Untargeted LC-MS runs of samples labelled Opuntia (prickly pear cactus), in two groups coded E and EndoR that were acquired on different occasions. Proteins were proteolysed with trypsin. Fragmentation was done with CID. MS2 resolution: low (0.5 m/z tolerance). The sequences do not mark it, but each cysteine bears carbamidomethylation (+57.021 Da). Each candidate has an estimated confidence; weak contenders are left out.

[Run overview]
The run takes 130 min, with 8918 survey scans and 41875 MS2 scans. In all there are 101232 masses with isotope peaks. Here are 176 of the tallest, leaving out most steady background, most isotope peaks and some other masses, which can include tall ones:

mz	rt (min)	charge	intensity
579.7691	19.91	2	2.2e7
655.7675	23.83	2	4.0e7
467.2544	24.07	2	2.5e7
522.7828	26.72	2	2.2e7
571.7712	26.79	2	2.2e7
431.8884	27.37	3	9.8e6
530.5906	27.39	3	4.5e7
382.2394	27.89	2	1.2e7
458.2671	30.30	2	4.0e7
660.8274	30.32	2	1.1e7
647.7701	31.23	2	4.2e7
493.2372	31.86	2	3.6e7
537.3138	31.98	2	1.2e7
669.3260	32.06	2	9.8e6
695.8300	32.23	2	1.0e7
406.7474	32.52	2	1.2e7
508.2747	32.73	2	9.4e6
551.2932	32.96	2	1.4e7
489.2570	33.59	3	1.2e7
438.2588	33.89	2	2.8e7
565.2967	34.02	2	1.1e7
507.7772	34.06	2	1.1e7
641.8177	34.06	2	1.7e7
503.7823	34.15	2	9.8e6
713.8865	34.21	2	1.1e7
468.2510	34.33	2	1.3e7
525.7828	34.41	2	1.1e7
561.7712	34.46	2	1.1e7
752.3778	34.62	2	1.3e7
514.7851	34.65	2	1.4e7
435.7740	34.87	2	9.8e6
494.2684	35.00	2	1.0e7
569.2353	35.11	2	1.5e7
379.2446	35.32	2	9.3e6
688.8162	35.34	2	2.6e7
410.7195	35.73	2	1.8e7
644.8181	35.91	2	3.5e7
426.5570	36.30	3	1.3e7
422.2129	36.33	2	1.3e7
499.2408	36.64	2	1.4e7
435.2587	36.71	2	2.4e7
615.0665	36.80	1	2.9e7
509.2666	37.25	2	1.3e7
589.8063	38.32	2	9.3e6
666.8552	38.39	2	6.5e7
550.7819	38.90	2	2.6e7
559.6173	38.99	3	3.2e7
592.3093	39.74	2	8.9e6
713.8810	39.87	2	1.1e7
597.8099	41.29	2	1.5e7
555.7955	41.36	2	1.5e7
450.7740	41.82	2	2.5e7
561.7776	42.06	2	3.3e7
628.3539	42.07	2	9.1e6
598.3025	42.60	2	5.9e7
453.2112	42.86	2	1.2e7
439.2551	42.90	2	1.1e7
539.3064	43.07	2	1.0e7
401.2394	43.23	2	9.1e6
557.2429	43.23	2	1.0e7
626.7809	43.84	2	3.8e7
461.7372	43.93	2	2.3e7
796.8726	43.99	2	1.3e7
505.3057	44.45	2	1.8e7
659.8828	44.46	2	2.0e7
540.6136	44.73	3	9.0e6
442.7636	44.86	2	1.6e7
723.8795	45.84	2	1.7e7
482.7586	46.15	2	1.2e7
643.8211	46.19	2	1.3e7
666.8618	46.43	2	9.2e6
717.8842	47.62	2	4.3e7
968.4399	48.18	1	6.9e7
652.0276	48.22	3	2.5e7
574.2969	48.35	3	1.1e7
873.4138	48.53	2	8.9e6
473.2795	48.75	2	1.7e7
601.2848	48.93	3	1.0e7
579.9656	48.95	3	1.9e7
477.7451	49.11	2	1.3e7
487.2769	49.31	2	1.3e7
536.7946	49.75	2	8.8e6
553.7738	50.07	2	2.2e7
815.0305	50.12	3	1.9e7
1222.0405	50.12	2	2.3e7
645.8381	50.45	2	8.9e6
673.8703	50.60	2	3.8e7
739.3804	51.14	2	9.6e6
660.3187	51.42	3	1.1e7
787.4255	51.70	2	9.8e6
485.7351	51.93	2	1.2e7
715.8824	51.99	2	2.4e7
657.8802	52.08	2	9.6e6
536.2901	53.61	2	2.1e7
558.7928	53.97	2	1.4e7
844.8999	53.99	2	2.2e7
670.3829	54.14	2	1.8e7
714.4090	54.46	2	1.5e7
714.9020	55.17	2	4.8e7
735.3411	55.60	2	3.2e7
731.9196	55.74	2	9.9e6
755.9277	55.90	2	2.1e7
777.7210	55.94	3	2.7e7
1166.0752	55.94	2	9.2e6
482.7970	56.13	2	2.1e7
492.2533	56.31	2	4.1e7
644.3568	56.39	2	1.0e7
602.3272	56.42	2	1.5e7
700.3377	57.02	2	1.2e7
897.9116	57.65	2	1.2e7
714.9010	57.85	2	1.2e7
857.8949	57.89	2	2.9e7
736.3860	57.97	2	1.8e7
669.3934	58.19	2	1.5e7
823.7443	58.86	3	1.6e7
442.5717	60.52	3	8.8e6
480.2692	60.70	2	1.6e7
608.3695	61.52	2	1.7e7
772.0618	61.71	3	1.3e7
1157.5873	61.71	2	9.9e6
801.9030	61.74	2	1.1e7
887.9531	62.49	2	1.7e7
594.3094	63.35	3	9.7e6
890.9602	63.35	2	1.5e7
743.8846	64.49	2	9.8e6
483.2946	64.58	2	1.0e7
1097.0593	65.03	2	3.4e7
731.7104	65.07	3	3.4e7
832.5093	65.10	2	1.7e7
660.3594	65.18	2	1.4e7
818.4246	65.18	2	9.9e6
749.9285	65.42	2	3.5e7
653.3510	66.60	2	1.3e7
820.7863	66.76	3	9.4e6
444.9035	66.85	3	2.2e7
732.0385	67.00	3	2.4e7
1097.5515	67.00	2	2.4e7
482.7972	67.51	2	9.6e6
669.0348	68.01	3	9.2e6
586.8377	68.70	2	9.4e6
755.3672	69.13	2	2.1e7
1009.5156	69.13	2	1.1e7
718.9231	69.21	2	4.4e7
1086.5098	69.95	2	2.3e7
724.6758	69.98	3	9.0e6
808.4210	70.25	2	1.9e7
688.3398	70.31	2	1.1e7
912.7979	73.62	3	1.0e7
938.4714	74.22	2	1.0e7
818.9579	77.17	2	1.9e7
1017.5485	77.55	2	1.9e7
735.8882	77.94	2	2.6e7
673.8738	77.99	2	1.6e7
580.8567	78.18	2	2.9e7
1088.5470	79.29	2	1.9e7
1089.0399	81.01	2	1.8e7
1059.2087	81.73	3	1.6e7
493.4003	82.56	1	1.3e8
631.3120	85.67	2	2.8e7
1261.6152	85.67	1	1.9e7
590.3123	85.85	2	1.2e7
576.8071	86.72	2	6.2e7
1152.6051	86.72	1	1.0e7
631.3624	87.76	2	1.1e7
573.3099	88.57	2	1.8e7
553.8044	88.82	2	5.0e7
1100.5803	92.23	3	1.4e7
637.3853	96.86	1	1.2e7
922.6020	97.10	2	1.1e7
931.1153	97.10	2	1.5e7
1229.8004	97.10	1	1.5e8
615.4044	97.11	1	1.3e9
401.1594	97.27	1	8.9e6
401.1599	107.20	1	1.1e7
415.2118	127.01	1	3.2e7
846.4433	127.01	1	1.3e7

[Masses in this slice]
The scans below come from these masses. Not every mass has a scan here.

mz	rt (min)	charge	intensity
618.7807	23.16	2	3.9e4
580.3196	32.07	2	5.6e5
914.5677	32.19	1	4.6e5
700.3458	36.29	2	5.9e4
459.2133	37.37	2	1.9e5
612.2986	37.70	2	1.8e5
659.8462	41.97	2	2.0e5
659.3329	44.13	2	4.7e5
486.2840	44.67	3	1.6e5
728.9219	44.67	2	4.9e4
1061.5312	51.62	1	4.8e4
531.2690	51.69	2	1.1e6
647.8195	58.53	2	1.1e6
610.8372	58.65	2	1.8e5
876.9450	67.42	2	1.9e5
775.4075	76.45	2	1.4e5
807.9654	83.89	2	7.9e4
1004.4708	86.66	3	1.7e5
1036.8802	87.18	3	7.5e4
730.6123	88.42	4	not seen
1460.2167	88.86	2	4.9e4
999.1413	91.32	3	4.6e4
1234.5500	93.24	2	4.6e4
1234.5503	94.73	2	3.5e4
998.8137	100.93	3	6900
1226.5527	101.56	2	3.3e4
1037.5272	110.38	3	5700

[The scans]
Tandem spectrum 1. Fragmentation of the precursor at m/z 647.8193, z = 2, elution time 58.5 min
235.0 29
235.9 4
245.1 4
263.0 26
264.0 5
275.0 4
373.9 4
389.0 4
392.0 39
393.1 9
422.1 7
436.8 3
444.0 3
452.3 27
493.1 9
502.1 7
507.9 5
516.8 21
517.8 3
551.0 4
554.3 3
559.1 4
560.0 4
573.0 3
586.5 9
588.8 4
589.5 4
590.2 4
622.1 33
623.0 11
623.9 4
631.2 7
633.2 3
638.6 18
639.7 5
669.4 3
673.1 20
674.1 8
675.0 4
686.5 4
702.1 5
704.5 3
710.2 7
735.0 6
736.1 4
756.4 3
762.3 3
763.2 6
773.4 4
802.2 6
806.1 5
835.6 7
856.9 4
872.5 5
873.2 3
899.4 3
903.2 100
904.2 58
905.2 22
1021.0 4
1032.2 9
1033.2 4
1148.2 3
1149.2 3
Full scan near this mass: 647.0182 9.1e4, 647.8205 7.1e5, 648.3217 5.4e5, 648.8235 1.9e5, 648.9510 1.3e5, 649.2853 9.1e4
Fragment matches: 235.0 is a_2 | 263.0 is b_2 | 275.0 is y_2 | 373.9 is b_3-H2O | 392.0 is b_3 | 393.1 is b_3 iso1 | 422.1 is y_3 | 452.3 is y_8^2 | 493.1 is y_4 | 516.8 is y_9^2 | 560.0 is b_5 | 622.1 is y_5 | 623.0 is y_5 iso1 | 638.6 is precursor-H2O^2 | 673.1 is b_6 | 674.1 is b_6 iso1 | 802.2 is b_7 | 806.1 is y_7 | 873.2 is b_8 | 903.2 is y_8 | 904.2 is y_8 iso1 | 1032.2 is y_9 | 1033.2 is y_9 iso1
Suggested sequence: DFEPAIEAFQK
How sure: 99%

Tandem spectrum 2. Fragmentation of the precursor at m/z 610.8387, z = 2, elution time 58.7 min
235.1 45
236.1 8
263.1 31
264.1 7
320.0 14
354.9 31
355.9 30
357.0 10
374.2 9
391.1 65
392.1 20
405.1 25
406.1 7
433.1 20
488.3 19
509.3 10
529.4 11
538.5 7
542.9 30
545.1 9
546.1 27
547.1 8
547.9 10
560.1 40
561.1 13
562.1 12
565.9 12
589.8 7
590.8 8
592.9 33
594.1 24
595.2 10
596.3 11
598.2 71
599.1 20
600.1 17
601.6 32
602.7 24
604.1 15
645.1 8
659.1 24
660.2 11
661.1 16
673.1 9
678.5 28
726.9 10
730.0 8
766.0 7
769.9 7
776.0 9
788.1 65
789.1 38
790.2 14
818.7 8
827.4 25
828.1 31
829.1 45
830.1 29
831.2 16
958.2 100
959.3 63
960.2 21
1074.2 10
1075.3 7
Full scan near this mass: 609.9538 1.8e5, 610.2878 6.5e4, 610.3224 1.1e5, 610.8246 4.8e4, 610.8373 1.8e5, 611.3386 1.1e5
Fragment matches: 235.1 is a_2 | 263.1 is b_2 | 320.0 is b_3 | 374.2 is y_3 | 405.1 is a_4 | 433.1 is b_4 | 529.4 is y_9^2 | 560.1 is y_4 | 561.1 is y_4 iso1 | 601.6 is precursor-H2O^2 | 659.1 is y_5 | 660.2 is y_5 iso1 | 661.1 is b_6 | 788.1 is y_6 | 789.1 is y_6 iso1 | 829.1 is b_7-H2O | 830.1 is b_7-H2O iso1 | 958.2 is y_8 | 959.3 is y_8 iso1 | 1074.2 is b_9 | 1075.3 is b_9 iso1
Suggested sequence: YVGIEVWQVK
How sure: 75%
Other contenders: YVGLEVWQVK [25%]

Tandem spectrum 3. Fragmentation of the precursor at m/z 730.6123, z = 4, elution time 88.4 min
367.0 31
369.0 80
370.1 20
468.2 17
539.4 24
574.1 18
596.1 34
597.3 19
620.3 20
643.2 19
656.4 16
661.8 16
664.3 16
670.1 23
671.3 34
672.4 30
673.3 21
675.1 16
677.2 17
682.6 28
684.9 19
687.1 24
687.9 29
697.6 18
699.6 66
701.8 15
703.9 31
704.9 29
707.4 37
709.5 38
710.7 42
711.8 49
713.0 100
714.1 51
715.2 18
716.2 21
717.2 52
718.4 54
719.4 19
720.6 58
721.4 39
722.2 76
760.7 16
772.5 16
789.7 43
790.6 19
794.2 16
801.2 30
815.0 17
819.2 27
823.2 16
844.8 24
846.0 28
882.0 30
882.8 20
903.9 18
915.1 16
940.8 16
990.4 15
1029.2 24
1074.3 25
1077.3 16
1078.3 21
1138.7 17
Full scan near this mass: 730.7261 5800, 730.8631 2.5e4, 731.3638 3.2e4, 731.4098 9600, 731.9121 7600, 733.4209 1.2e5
Fragment matches: 369.0 is y_3 | 370.1 is y_3 iso1 | 468.2 is y_4 | 539.4 is y_5 | 596.1 is y_6 | 671.3 is y_13^2 | 709.5 is y_7 | 720.6 is y_14^2 | 789.7 is b_13^2 | 823.2 is b_7 | 903.9 is b_15^2
Suggested sequence: YIPSNTFSYYDQVLDTTAMLGAVPPR
How sure: 65%
Other contenders: YIPSNTFSYYDQVLDTTAMIGAVPPR [25%]

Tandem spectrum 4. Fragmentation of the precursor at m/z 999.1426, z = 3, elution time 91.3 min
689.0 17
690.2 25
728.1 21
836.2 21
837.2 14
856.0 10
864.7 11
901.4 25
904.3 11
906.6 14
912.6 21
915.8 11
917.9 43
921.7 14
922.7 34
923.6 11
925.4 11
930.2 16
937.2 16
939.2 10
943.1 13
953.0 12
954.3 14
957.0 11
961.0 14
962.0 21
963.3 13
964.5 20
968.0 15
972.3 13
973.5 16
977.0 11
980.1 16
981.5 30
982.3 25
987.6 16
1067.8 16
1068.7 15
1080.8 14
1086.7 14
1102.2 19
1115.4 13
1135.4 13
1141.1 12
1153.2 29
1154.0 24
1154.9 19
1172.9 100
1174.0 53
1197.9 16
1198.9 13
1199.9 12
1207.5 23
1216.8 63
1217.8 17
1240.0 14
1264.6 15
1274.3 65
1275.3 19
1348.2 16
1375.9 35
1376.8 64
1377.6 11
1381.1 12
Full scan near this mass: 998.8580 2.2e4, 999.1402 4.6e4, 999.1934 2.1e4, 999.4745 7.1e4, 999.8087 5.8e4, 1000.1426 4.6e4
Fragment matches: 689.0 is y_7 | 836.2 is y_8 | 837.2 is y_8 iso1 | 901.4 is y_17^2 | 917.9 is y_26^3 | 921.7 is b_17^2 | 1067.8 is y_20^2 | 1153.2 is y_11 | 1172.9 is y_22^2 | 1216.8 is y_23^2 | 1274.3 is y_24^2 | 1375.9 is y_26^2
Suggested sequence: LMGFDSPIFN[Deamidated]ALAHVLDSDDFPSSGVDK
How sure: 75%

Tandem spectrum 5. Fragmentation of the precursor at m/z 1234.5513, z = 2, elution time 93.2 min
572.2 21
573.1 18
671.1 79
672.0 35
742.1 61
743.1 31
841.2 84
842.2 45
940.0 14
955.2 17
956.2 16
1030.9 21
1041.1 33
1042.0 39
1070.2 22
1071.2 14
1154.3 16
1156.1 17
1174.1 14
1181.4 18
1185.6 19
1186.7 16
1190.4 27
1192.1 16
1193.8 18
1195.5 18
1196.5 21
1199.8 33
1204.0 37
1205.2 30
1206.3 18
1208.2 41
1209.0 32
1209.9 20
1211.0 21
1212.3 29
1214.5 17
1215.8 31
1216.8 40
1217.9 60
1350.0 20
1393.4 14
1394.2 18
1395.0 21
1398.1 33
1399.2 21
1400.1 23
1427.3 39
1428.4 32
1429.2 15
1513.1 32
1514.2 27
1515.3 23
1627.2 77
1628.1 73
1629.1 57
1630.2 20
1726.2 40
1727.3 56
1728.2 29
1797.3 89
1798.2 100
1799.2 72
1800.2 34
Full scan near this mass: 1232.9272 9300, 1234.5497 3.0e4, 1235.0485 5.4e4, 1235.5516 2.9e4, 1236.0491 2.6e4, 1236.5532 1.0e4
Fragment matches: 572.2 is b_5 | 671.1 is b_6 | 672.0 is b_6 iso1 | 742.1 is b_7 | 743.1 is b_7 iso1 | 841.2 is b_8 | 842.2 is b_8 iso1 | 940.0 is y_7 | 955.2 is b_9 | 1041.1 is y_8 | 1070.2 is b_10 | 1071.2 is b_10 iso1 | 1154.3 is y_9 | 1427.3 is b_13 | 1428.4 is b_13 iso1 | 1627.2 is y_13 | 1628.1 is y_13 iso1 | 1797.3 is y_15 | 1798.2 is y_15 iso1
Suggested sequence: DDVELVAVNDPFITTDYM[Oxidation]TYM
How sure: 75%
Other contenders: DDVELVAVNDPFITTDYMTYM[Oxidation] [20%]

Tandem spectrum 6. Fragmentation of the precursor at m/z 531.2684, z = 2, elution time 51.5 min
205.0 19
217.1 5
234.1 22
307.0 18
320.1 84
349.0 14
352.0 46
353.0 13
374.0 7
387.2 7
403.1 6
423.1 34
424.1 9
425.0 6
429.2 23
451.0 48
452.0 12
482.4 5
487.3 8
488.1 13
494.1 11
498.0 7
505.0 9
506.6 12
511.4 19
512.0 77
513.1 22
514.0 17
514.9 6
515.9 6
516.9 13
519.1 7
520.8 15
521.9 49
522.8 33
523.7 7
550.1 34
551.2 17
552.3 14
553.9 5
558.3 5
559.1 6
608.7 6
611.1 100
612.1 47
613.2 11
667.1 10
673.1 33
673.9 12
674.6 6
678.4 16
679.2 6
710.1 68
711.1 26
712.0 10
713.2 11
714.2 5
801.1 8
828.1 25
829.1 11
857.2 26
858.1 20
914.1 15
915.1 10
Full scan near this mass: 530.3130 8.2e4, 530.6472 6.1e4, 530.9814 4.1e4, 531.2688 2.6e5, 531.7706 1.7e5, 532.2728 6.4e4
Fragment matches: 205.0 is b_2 | 217.1 is y_2-NH3 | 234.1 is y_2 | 349.0 is y_3 | 352.0 is b_3 | 353.0 is b_3 iso1 | 429.2 is y_7^2 | 451.0 is b_4 | 452.0 is b_4 iso1 | 494.1 is y_4-H2O | 512.0 is y_4 | 513.1 is y_4 iso1 | 521.9 is precursor-H2O^2 | 550.1 is b_5 | 551.2 is b_5 iso1 | 611.1 is y_5 | 612.1 is y_5 iso1 | 710.1 is y_6 | 711.1 is y_6 iso1 | 713.2 is b_6 | 714.2 is b_6 iso1 | 828.1 is b_7 | 829.1 is b_7 iso1 | 857.2 is y_7 | 914.1 is y_8
Suggested sequence: FGFVVYDSK
How sure: 99%

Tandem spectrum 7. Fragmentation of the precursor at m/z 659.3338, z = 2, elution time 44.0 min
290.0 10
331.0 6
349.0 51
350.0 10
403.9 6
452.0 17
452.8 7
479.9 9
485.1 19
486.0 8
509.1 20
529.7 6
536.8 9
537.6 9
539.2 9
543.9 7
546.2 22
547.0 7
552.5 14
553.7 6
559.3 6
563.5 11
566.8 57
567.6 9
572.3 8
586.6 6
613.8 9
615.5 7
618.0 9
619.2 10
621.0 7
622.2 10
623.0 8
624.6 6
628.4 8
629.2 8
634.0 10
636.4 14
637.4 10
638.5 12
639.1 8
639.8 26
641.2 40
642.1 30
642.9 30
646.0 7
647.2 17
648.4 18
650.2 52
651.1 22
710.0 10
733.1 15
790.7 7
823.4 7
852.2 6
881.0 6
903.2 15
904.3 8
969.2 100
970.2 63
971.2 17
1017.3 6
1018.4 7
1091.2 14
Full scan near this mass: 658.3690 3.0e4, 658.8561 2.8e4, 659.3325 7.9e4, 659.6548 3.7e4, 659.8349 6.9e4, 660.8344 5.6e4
Fragment matches: -
Suggested sequence: no reliable match

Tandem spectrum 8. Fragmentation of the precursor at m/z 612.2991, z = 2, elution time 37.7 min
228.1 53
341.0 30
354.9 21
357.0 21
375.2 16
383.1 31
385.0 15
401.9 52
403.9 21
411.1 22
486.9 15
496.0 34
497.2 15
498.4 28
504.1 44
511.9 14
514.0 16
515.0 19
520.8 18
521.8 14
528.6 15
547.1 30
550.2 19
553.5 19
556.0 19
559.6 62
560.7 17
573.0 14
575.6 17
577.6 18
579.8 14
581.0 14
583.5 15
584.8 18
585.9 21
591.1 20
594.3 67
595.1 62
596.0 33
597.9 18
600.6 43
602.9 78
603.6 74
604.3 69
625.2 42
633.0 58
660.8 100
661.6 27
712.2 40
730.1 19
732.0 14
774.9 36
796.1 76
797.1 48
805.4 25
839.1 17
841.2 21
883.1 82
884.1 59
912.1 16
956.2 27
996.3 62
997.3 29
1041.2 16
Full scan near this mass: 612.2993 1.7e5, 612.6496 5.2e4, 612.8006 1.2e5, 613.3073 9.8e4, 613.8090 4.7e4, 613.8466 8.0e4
Fragment matches: 228.1 is b_2 | 341.0 is b_3 | 357.0 is y_3-H2O | 375.2 is y_3 | 411.1 is b_4-NH3 | 504.1 is y_4 | 573.0 is b_5-H2O | 591.1 is b_5 | 602.9 is precursor-H2O^2 | 633.0 is y_5 | 796.1 is y_6 | 797.1 is y_6 iso1 | 883.1 is y_7 | 884.1 is y_7 iso1 | 996.3 is y_8 | 997.3 is y_8 iso1
Suggested sequence: LNLSYEEAER
How sure: 99%

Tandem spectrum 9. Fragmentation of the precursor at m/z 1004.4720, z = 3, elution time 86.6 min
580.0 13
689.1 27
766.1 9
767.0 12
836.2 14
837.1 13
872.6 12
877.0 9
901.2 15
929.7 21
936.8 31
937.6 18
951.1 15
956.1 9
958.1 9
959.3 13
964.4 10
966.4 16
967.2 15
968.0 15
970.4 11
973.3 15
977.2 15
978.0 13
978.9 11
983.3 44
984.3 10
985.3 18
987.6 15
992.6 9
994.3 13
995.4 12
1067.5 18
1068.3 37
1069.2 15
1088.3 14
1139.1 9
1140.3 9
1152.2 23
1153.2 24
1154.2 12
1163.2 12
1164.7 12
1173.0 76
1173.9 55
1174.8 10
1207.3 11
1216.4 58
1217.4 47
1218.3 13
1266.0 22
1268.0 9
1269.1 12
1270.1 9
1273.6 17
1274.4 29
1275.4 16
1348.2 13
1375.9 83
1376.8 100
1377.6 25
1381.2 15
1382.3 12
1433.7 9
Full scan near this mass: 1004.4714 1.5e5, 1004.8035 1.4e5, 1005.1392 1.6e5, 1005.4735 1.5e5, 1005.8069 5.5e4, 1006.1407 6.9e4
Fragment matches: 580.0 is b_5 | 689.1 is y_7 | 766.1 is b_14^2 | 836.2 is y_8 | 877.0 is b_8 | 901.2 is y_17^2 | 929.7 is b_17^2 | 936.8 is y_18^2 | 951.1 is y_9 | 964.4 is b_18-H2O^2 | 973.3 is b_18^2 | 994.3 is y_19^2 | 1068.3 is y_20^2 | 1088.3 is b_20^2 | 1139.1 is b_10 | 1153.2 is y_11 | 1154.2 is y_11 iso1 | 1173.0 is y_22^2 | 1216.4 is y_23^2 | 1375.9 is y_26^2 | 1381.2 is y_13 | 1382.3 is y_13 iso1
Suggested sequence: LM[Oxidation]GFDSPIFN[Deamidated]ALAHVLDSDDFPSSGVDK
How sure: 90%

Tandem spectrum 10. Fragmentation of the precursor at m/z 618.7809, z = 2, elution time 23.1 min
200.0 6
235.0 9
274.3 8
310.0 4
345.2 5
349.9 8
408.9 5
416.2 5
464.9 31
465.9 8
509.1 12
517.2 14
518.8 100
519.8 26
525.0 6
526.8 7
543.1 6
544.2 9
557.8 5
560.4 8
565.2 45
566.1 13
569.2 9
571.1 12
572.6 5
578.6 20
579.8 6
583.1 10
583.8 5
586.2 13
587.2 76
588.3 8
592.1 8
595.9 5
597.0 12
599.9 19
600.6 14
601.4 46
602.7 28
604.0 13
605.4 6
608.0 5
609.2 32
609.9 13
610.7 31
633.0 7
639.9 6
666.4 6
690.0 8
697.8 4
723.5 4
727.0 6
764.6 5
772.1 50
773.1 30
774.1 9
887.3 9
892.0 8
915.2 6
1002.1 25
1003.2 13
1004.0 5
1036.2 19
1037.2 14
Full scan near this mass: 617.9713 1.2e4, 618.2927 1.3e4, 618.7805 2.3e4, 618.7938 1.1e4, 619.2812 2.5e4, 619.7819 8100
Fragment matches: 235.0 is b_2 | 349.9 is b_3 | 416.2 is y_4 | 464.9 is b_4 | 465.9 is b_4 iso1 | 517.2 is y_5 | 604.0 is y_6 | 610.7 is precursor-NH3^2 | 633.0 is b_6 | 772.1 is y_8 | 773.1 is y_8 iso1 | 887.3 is y_9 | 892.0 is b_9 | 1002.1 is y_10 | 1003.2 is y_10 iso1
Suggested sequence: SM[Oxidation]DDPASTAAVR
How sure: 99%

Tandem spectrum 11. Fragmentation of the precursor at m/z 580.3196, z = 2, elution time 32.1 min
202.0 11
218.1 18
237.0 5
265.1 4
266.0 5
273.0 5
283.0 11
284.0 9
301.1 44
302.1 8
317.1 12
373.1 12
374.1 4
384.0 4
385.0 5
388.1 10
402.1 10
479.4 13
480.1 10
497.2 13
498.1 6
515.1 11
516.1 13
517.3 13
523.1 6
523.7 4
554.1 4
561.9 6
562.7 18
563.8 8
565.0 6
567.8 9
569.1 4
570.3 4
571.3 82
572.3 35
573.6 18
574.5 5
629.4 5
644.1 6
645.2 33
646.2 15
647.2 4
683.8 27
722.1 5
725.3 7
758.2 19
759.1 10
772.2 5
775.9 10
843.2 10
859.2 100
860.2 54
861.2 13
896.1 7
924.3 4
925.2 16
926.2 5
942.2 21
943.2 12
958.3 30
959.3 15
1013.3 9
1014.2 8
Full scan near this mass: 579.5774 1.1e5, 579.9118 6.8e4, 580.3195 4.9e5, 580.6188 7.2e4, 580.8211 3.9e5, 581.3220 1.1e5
Fragment matches: 273.0 is a_3 | 283.0 is b_3-H2O | 301.1 is b_3 | 388.1 is y_3 | 515.1 is b_5 | 516.1 is y_4 | 571.3 is precursor-H2O^2 | 644.1 is b_6 | 645.2 is y_5 | 646.2 is y_5 iso1 | 772.2 is b_7 | 859.2 is y_7 | 860.2 is y_7 iso1 | 1013.3 is b_9
Suggested sequence: GENVDEKIKK
How sure: 35%
Other contenders: LSSIENQGLAK [10%]

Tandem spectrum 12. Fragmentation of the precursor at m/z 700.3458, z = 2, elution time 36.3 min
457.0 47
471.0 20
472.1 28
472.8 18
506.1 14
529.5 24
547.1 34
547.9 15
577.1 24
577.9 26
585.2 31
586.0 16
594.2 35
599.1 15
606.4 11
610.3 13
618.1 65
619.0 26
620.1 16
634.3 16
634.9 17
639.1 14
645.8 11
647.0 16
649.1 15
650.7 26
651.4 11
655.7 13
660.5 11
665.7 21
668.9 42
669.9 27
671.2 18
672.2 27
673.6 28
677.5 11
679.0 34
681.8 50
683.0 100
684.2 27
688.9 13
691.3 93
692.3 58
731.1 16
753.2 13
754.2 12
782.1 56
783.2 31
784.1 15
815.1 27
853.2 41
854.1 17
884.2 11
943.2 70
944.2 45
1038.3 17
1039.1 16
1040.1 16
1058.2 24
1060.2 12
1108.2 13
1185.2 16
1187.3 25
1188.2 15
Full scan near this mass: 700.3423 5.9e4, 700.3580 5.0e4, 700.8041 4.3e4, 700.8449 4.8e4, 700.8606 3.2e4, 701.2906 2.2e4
Fragment matches: 506.1 is b_4 | 547.1 is y_6 | 618.1 is y_7 | 619.0 is y_7 iso1 | 691.3 is precursor-H2O^2 | 731.1 is y_8 | 782.1 is b_6 | 783.2 is b_6 iso1 | 853.2 is b_7 | 854.1 is b_7 iso1 | 1038.3 is b_10 | 1108.2 is y_11
Suggested sequence: YKVDYIAGGATQN
How sure: 99%

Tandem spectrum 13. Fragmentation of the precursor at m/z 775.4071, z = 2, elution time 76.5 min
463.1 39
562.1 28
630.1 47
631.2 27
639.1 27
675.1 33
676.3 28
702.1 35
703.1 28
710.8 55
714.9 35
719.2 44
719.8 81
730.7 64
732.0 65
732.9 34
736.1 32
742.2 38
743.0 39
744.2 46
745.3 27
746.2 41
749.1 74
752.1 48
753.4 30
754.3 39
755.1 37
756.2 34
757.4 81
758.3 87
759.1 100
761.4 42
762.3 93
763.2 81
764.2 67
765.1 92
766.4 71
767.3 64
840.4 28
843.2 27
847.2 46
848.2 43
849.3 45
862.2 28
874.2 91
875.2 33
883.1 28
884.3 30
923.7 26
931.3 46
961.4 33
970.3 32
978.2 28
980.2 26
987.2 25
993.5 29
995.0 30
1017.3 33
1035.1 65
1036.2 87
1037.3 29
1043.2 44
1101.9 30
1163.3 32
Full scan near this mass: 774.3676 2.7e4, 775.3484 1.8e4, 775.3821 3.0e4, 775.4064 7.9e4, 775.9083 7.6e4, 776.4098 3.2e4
Fragment matches: 463.1 is y_5 | 562.1 is y_6 | 639.1 is y_13^2 | 746.2 is y_8 | 766.4 is precursor-H2O^2
Suggested sequence: WSLQGMTALVTGGTK
How sure: 99%

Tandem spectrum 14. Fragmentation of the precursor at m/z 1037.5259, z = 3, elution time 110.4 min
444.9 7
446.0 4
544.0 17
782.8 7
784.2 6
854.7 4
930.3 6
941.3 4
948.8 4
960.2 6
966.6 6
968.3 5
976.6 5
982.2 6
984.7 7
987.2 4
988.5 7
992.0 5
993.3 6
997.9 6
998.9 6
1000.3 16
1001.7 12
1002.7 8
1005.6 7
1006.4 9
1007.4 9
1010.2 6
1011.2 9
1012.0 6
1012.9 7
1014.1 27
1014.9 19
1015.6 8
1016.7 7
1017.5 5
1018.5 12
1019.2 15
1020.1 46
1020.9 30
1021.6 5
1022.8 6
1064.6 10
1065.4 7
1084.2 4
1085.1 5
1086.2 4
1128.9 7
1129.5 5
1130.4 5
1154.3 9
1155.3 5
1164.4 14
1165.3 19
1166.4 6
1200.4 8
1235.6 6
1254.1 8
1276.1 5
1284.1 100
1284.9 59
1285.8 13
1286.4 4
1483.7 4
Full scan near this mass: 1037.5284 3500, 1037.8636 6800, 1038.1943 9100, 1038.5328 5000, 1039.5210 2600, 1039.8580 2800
Fragment matches: 544.0 is b_5 | 930.3 is y_17^2 | 1014.1 is y_19^2 | 1064.6 is y_20^2 | 1164.4 is b_23^2 or y_22^2 | 1200.4 is y_23^2 | 1284.1 is y_25^2
Suggested sequence: [Acetyl]-SGEEVPAAAETPAPLGEAM[Oxidation]DLMTALQLVLK
How sure: 75%
Other contenders: [Acetyl]-SGEEVPAAAETPAPLGEAMDLM[Oxidation]TALQLVLK [15%]

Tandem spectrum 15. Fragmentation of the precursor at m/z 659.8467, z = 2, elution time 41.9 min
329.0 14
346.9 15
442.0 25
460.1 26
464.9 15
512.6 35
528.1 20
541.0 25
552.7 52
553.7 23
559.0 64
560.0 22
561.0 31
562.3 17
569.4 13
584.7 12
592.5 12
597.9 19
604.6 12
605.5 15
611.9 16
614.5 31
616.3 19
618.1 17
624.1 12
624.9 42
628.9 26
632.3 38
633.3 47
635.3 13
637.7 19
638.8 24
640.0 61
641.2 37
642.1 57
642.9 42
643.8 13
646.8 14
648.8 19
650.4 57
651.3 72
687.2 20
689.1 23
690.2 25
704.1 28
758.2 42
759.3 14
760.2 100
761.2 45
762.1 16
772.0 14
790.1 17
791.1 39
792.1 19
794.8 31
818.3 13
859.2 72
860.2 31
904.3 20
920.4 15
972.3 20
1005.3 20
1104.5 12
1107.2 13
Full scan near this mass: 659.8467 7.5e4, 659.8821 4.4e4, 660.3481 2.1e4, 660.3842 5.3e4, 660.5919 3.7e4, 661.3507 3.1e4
Fragment matches: 329.0 is b_4-H2O or y_3-H2O | 346.9 is b_4 or y_3 | 442.0 is b_5-H2O or y_4-H2O | 460.1 is y_4 or b_5 | 541.0 is b_6-H2O | 559.0 is b_6 | 560.0 is b_6 iso1 | 561.0 is y_5 | 616.3 is b_7 | 632.3 is y_6 | 650.4 is precursor-H2O^2 | 687.2 is b_8 | 758.2 is b_9 | 759.3 is b_9 iso1 | 760.2 is y_8 | 761.2 is y_8 iso1 | 859.2 is y_9 or b_10 | 972.3 is b_11 or y_10
Suggested sequence: DSGSIVGAATIEAK
How sure: 99%

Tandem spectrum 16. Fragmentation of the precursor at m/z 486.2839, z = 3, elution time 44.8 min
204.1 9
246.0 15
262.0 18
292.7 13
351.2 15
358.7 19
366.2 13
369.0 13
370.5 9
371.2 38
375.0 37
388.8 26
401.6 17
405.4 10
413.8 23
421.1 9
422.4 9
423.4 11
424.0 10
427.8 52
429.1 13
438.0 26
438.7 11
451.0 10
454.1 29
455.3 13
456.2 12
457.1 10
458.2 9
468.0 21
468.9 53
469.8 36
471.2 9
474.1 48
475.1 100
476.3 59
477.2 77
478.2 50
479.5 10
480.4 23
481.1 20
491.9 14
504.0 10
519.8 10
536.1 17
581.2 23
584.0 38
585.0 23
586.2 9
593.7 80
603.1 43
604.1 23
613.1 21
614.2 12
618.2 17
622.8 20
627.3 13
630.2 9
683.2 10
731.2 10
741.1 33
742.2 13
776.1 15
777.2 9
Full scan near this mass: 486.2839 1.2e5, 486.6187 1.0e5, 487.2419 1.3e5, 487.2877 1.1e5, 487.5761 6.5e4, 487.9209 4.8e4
Fragment matches: 204.1 is y_2 | 358.7 is y_7^2 | 371.2 is b_6^2 | 427.8 is b_7^2 | 475.1 is y_5 | 491.9 is b_8^2 | 603.1 is y_6 | 604.1 is y_6 iso1 | 613.1 is b_5 | 627.3 is b_11^2 | 741.1 is b_6 | 742.2 is b_6 iso1
Suggested sequence: KLEIEQLQGTIGK
How sure: 98%

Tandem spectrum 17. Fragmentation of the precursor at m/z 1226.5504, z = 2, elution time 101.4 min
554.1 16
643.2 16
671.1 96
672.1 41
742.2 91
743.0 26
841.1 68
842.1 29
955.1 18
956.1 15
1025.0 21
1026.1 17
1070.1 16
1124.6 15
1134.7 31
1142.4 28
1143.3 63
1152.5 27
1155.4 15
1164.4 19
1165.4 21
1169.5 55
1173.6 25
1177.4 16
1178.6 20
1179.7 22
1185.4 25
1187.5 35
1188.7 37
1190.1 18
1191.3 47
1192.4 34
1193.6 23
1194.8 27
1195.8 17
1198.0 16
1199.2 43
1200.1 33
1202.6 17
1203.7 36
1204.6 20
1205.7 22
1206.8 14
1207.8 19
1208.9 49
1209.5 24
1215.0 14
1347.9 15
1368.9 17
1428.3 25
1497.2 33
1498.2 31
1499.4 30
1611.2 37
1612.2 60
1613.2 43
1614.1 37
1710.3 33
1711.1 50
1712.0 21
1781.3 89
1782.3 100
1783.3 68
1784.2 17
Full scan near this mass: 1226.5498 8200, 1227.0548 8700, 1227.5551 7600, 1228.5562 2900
Fragment matches: -
Suggested sequence: no reliable match

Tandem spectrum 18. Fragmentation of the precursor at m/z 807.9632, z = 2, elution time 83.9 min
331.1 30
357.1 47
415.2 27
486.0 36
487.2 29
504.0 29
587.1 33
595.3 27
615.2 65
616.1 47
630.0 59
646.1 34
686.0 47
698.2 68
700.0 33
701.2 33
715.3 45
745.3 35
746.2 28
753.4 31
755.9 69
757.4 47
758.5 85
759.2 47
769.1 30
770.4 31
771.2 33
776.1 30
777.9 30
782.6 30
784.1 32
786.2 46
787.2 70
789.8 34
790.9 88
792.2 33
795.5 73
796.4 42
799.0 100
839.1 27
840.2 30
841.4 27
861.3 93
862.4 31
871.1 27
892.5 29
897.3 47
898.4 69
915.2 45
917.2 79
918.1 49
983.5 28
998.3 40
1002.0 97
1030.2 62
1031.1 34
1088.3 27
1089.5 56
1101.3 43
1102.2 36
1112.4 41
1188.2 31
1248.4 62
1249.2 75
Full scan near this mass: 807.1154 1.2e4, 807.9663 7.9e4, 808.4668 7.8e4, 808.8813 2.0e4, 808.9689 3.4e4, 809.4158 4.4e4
Fragment matches: 357.1 is y_3 | 486.0 is y_4-H2O or a_5 | 504.0 is y_4 | 646.1 is y_6 | 698.2 is b_7 | 745.3 is y_7 | 799.0 is precursor-H2O^2 | 917.2 is y_9 | 918.1 is y_9 iso1 | 1030.2 is y_10 | 1031.1 is y_10 iso1 | 1101.3 is y_11 | 1102.2 is y_11 iso1 | 1248.4 is y_12
Suggested sequence: VPGIFAIGDVAAFPLK
How sure: 99%

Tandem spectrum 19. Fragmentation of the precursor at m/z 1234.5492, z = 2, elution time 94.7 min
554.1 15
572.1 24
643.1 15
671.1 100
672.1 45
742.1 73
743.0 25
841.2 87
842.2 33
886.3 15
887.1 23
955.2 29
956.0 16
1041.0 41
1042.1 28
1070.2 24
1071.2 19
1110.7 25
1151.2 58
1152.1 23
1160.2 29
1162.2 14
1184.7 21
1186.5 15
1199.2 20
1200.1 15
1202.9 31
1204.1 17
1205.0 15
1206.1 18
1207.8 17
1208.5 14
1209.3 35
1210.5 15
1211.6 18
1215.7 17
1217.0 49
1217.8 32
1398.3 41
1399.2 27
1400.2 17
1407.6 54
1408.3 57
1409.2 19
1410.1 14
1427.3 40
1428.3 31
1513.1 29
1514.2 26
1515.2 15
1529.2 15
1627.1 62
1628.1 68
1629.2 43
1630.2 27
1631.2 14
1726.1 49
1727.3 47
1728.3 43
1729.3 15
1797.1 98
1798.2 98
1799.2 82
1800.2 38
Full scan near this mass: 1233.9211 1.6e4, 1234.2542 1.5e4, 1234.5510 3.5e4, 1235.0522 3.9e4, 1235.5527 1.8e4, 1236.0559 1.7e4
Fragment matches: 554.1 is b_5-H2O | 572.1 is b_5 | 643.1 is a_6 | 671.1 is b_6 | 672.1 is b_6 iso1 | 742.1 is b_7 | 743.0 is b_7 iso1 | 841.2 is b_8 | 842.2 is b_8 iso1 | 955.2 is b_9 | 956.0 is b_9 iso1 | 1041.0 is y_8 | 1042.1 is y_8 iso1 | 1070.2 is b_10 | 1071.2 is b_10 iso1 | 1398.3 is y_11 | 1399.2 is y_11 iso1 | 1427.3 is b_13 | 1428.3 is b_13 iso1
Suggested sequence: DDVELVAVNDPFITTDYM[Oxidation]TYM
How sure: 55%
Other contenders: DDVELVAVNDPFITTDYMTYM[Oxidation] [10%]

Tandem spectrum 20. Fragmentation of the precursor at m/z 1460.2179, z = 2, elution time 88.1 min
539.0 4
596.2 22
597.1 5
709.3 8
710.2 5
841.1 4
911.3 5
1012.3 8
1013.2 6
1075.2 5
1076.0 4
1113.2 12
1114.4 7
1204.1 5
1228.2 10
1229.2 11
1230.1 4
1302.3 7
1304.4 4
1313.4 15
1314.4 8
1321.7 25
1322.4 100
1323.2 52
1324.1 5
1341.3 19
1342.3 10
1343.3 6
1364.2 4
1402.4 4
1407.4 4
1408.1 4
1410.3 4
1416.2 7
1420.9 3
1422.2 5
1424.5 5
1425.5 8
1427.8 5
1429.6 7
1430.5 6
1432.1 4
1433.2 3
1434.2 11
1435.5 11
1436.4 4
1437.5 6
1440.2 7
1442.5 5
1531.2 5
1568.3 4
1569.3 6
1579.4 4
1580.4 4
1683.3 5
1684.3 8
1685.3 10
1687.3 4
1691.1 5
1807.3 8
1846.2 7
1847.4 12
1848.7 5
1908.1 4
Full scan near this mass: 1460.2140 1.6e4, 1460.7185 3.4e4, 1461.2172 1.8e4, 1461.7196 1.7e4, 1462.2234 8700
Fragment matches: 539.0 is y_5 | 596.2 is y_6 | 597.1 is y_6 iso1 | 709.3 is y_7 | 710.2 is y_7 iso1 | 911.3 is y_9 | 1012.3 is y_10 | 1013.2 is y_10 iso1 | 1113.2 is y_11 | 1114.4 is y_11 iso1 | 1228.2 is y_12 | 1313.4 is y_24-H2O^2 or y_24-NH3^2 | 1322.4 is y_24^2 | 1341.3 is y_13 | 1342.3 is y_13 iso1
Suggested sequence: YIPSNTFSYYDQVLDTTAMLGAVPPR
How sure: 70%
Other contenders: YIPSNTFSYYDQVLDTTAMIGAVPPR [30%]

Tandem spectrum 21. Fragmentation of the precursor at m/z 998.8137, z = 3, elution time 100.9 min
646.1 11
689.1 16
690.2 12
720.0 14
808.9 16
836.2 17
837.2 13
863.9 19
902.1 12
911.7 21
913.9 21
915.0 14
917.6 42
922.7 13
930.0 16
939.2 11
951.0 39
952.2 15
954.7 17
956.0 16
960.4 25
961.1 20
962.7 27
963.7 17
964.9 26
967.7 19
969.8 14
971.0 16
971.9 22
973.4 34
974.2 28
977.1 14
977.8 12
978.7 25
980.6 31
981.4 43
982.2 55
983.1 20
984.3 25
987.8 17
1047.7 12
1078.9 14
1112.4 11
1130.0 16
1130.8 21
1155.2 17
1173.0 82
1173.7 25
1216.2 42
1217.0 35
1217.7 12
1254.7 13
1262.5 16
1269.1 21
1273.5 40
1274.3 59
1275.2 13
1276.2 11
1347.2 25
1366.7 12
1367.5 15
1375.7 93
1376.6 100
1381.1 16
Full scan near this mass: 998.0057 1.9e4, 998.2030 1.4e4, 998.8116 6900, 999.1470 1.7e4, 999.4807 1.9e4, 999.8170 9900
Relative to scan 9, the neutral mass is about 16.97 Da lighter. The peaks in common include that scan's y_22^2, y_23^2 and y_26^2. Moved by the same mass, divided by the ion's charge: scan 9's b_18^2 to 964.9.
Fragment matches: 863.9 is b_16^2 | 917.6 is y_26^3 | 964.9 is b_18^2 | 1173.0 is y_22^2 | 1216.2 is y_23^2 | 1273.5 is y_24^2 | 1347.2 is y_25^2 | 1375.7 is y_26^2
Suggested sequence: LMGFDSPIFNALAHVLDSDDFPSSGVDK
How sure: 90%

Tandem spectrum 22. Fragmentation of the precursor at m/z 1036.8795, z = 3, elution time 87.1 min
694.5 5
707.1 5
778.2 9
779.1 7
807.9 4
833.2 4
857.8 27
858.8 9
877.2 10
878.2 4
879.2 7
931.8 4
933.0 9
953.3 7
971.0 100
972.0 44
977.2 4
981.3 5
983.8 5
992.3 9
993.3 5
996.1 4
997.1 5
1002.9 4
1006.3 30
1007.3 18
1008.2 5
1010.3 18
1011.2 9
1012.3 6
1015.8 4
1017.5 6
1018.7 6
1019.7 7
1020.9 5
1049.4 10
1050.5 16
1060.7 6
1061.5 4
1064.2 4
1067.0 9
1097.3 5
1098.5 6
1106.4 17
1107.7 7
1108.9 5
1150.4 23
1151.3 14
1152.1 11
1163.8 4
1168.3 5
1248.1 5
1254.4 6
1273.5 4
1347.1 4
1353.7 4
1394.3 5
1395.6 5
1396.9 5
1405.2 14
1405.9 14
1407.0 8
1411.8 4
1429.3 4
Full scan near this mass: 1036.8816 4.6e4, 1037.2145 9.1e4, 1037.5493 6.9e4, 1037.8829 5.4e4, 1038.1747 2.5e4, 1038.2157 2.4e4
Fragment matches: 707.1 is y_5 | 778.2 is y_6 | 857.8 is y_15^2 | 877.2 is y_7 | 878.2 is y_7 iso1 | 971.0 is y_17^2 | 992.3 is b_10-H2O | 993.3 is b_10-H2O iso1 | 1006.3 is y_18^2 | 1010.3 is b_10 | 1011.2 is b_10 iso1 | 1067.0 is b_21^2 | 1106.4 is y_20^2 | 1150.4 is b_12-H2O | 1151.3 is b_12-H2O iso1 | 1273.5 is y_11-NH3
Suggested sequence: TALVSIQALLSAPEPDDPQDAVVAQQYLR
How sure: 90%

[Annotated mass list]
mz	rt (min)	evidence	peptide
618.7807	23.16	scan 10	SM[Oxidation]DDPASTAAVR
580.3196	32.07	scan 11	GENVDEKIKK (only a guess)
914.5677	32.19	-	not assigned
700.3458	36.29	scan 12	YKVDYIAGGATQN
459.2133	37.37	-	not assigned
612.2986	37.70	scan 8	LNLSYEEAER
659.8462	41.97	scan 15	DSGSIVGAATIEAK
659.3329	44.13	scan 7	not assigned
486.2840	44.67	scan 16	KLEIEQLQGTIGK
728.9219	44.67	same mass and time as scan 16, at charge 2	KLEIEQLQGTIGK
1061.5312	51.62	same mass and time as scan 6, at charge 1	FGFVVYDSK
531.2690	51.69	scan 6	FGFVVYDSK
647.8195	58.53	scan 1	DFEPAIEAFQK
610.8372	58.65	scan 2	YVGIEVWQVK (I or L uncertain)
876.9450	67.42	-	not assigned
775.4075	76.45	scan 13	WSLQGMTALVTGGTK
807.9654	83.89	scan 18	VPGIFAIGDVAAFPLK
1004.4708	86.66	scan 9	LM[Oxidation]GFDSPIFN[Deamidated]ALAHVLDSDDFPSSGVDK
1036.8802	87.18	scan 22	TALVSIQALLSAPEPDDPQDAVVAQQYLR
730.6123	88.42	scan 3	YIPSNTFSYYDQVLDTTAMLGAVPPR (I or L uncertain)
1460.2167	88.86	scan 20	YIPSNTFSYYDQVLDTTAMLGAVPPR (I or L uncertain)
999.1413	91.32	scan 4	LMGFDSPIFN[Deamidated]ALAHVLDSDDFPSSGVDK (uncertain)
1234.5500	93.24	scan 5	DDVELVAVNDPFITTDYM[Oxidation]TYM (site uncertain)
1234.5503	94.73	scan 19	DDVELVAVNDPFITTDYM[Oxidation]TYM (uncertain)
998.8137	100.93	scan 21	LMGFDSPIFNALAHVLDSDDFPSSGVDK
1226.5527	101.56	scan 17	not assigned
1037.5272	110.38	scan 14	[Acetyl]-SGEEVPAAAETPAPLGEAM[Oxidation]DLMTALQLVLK (site uncertain)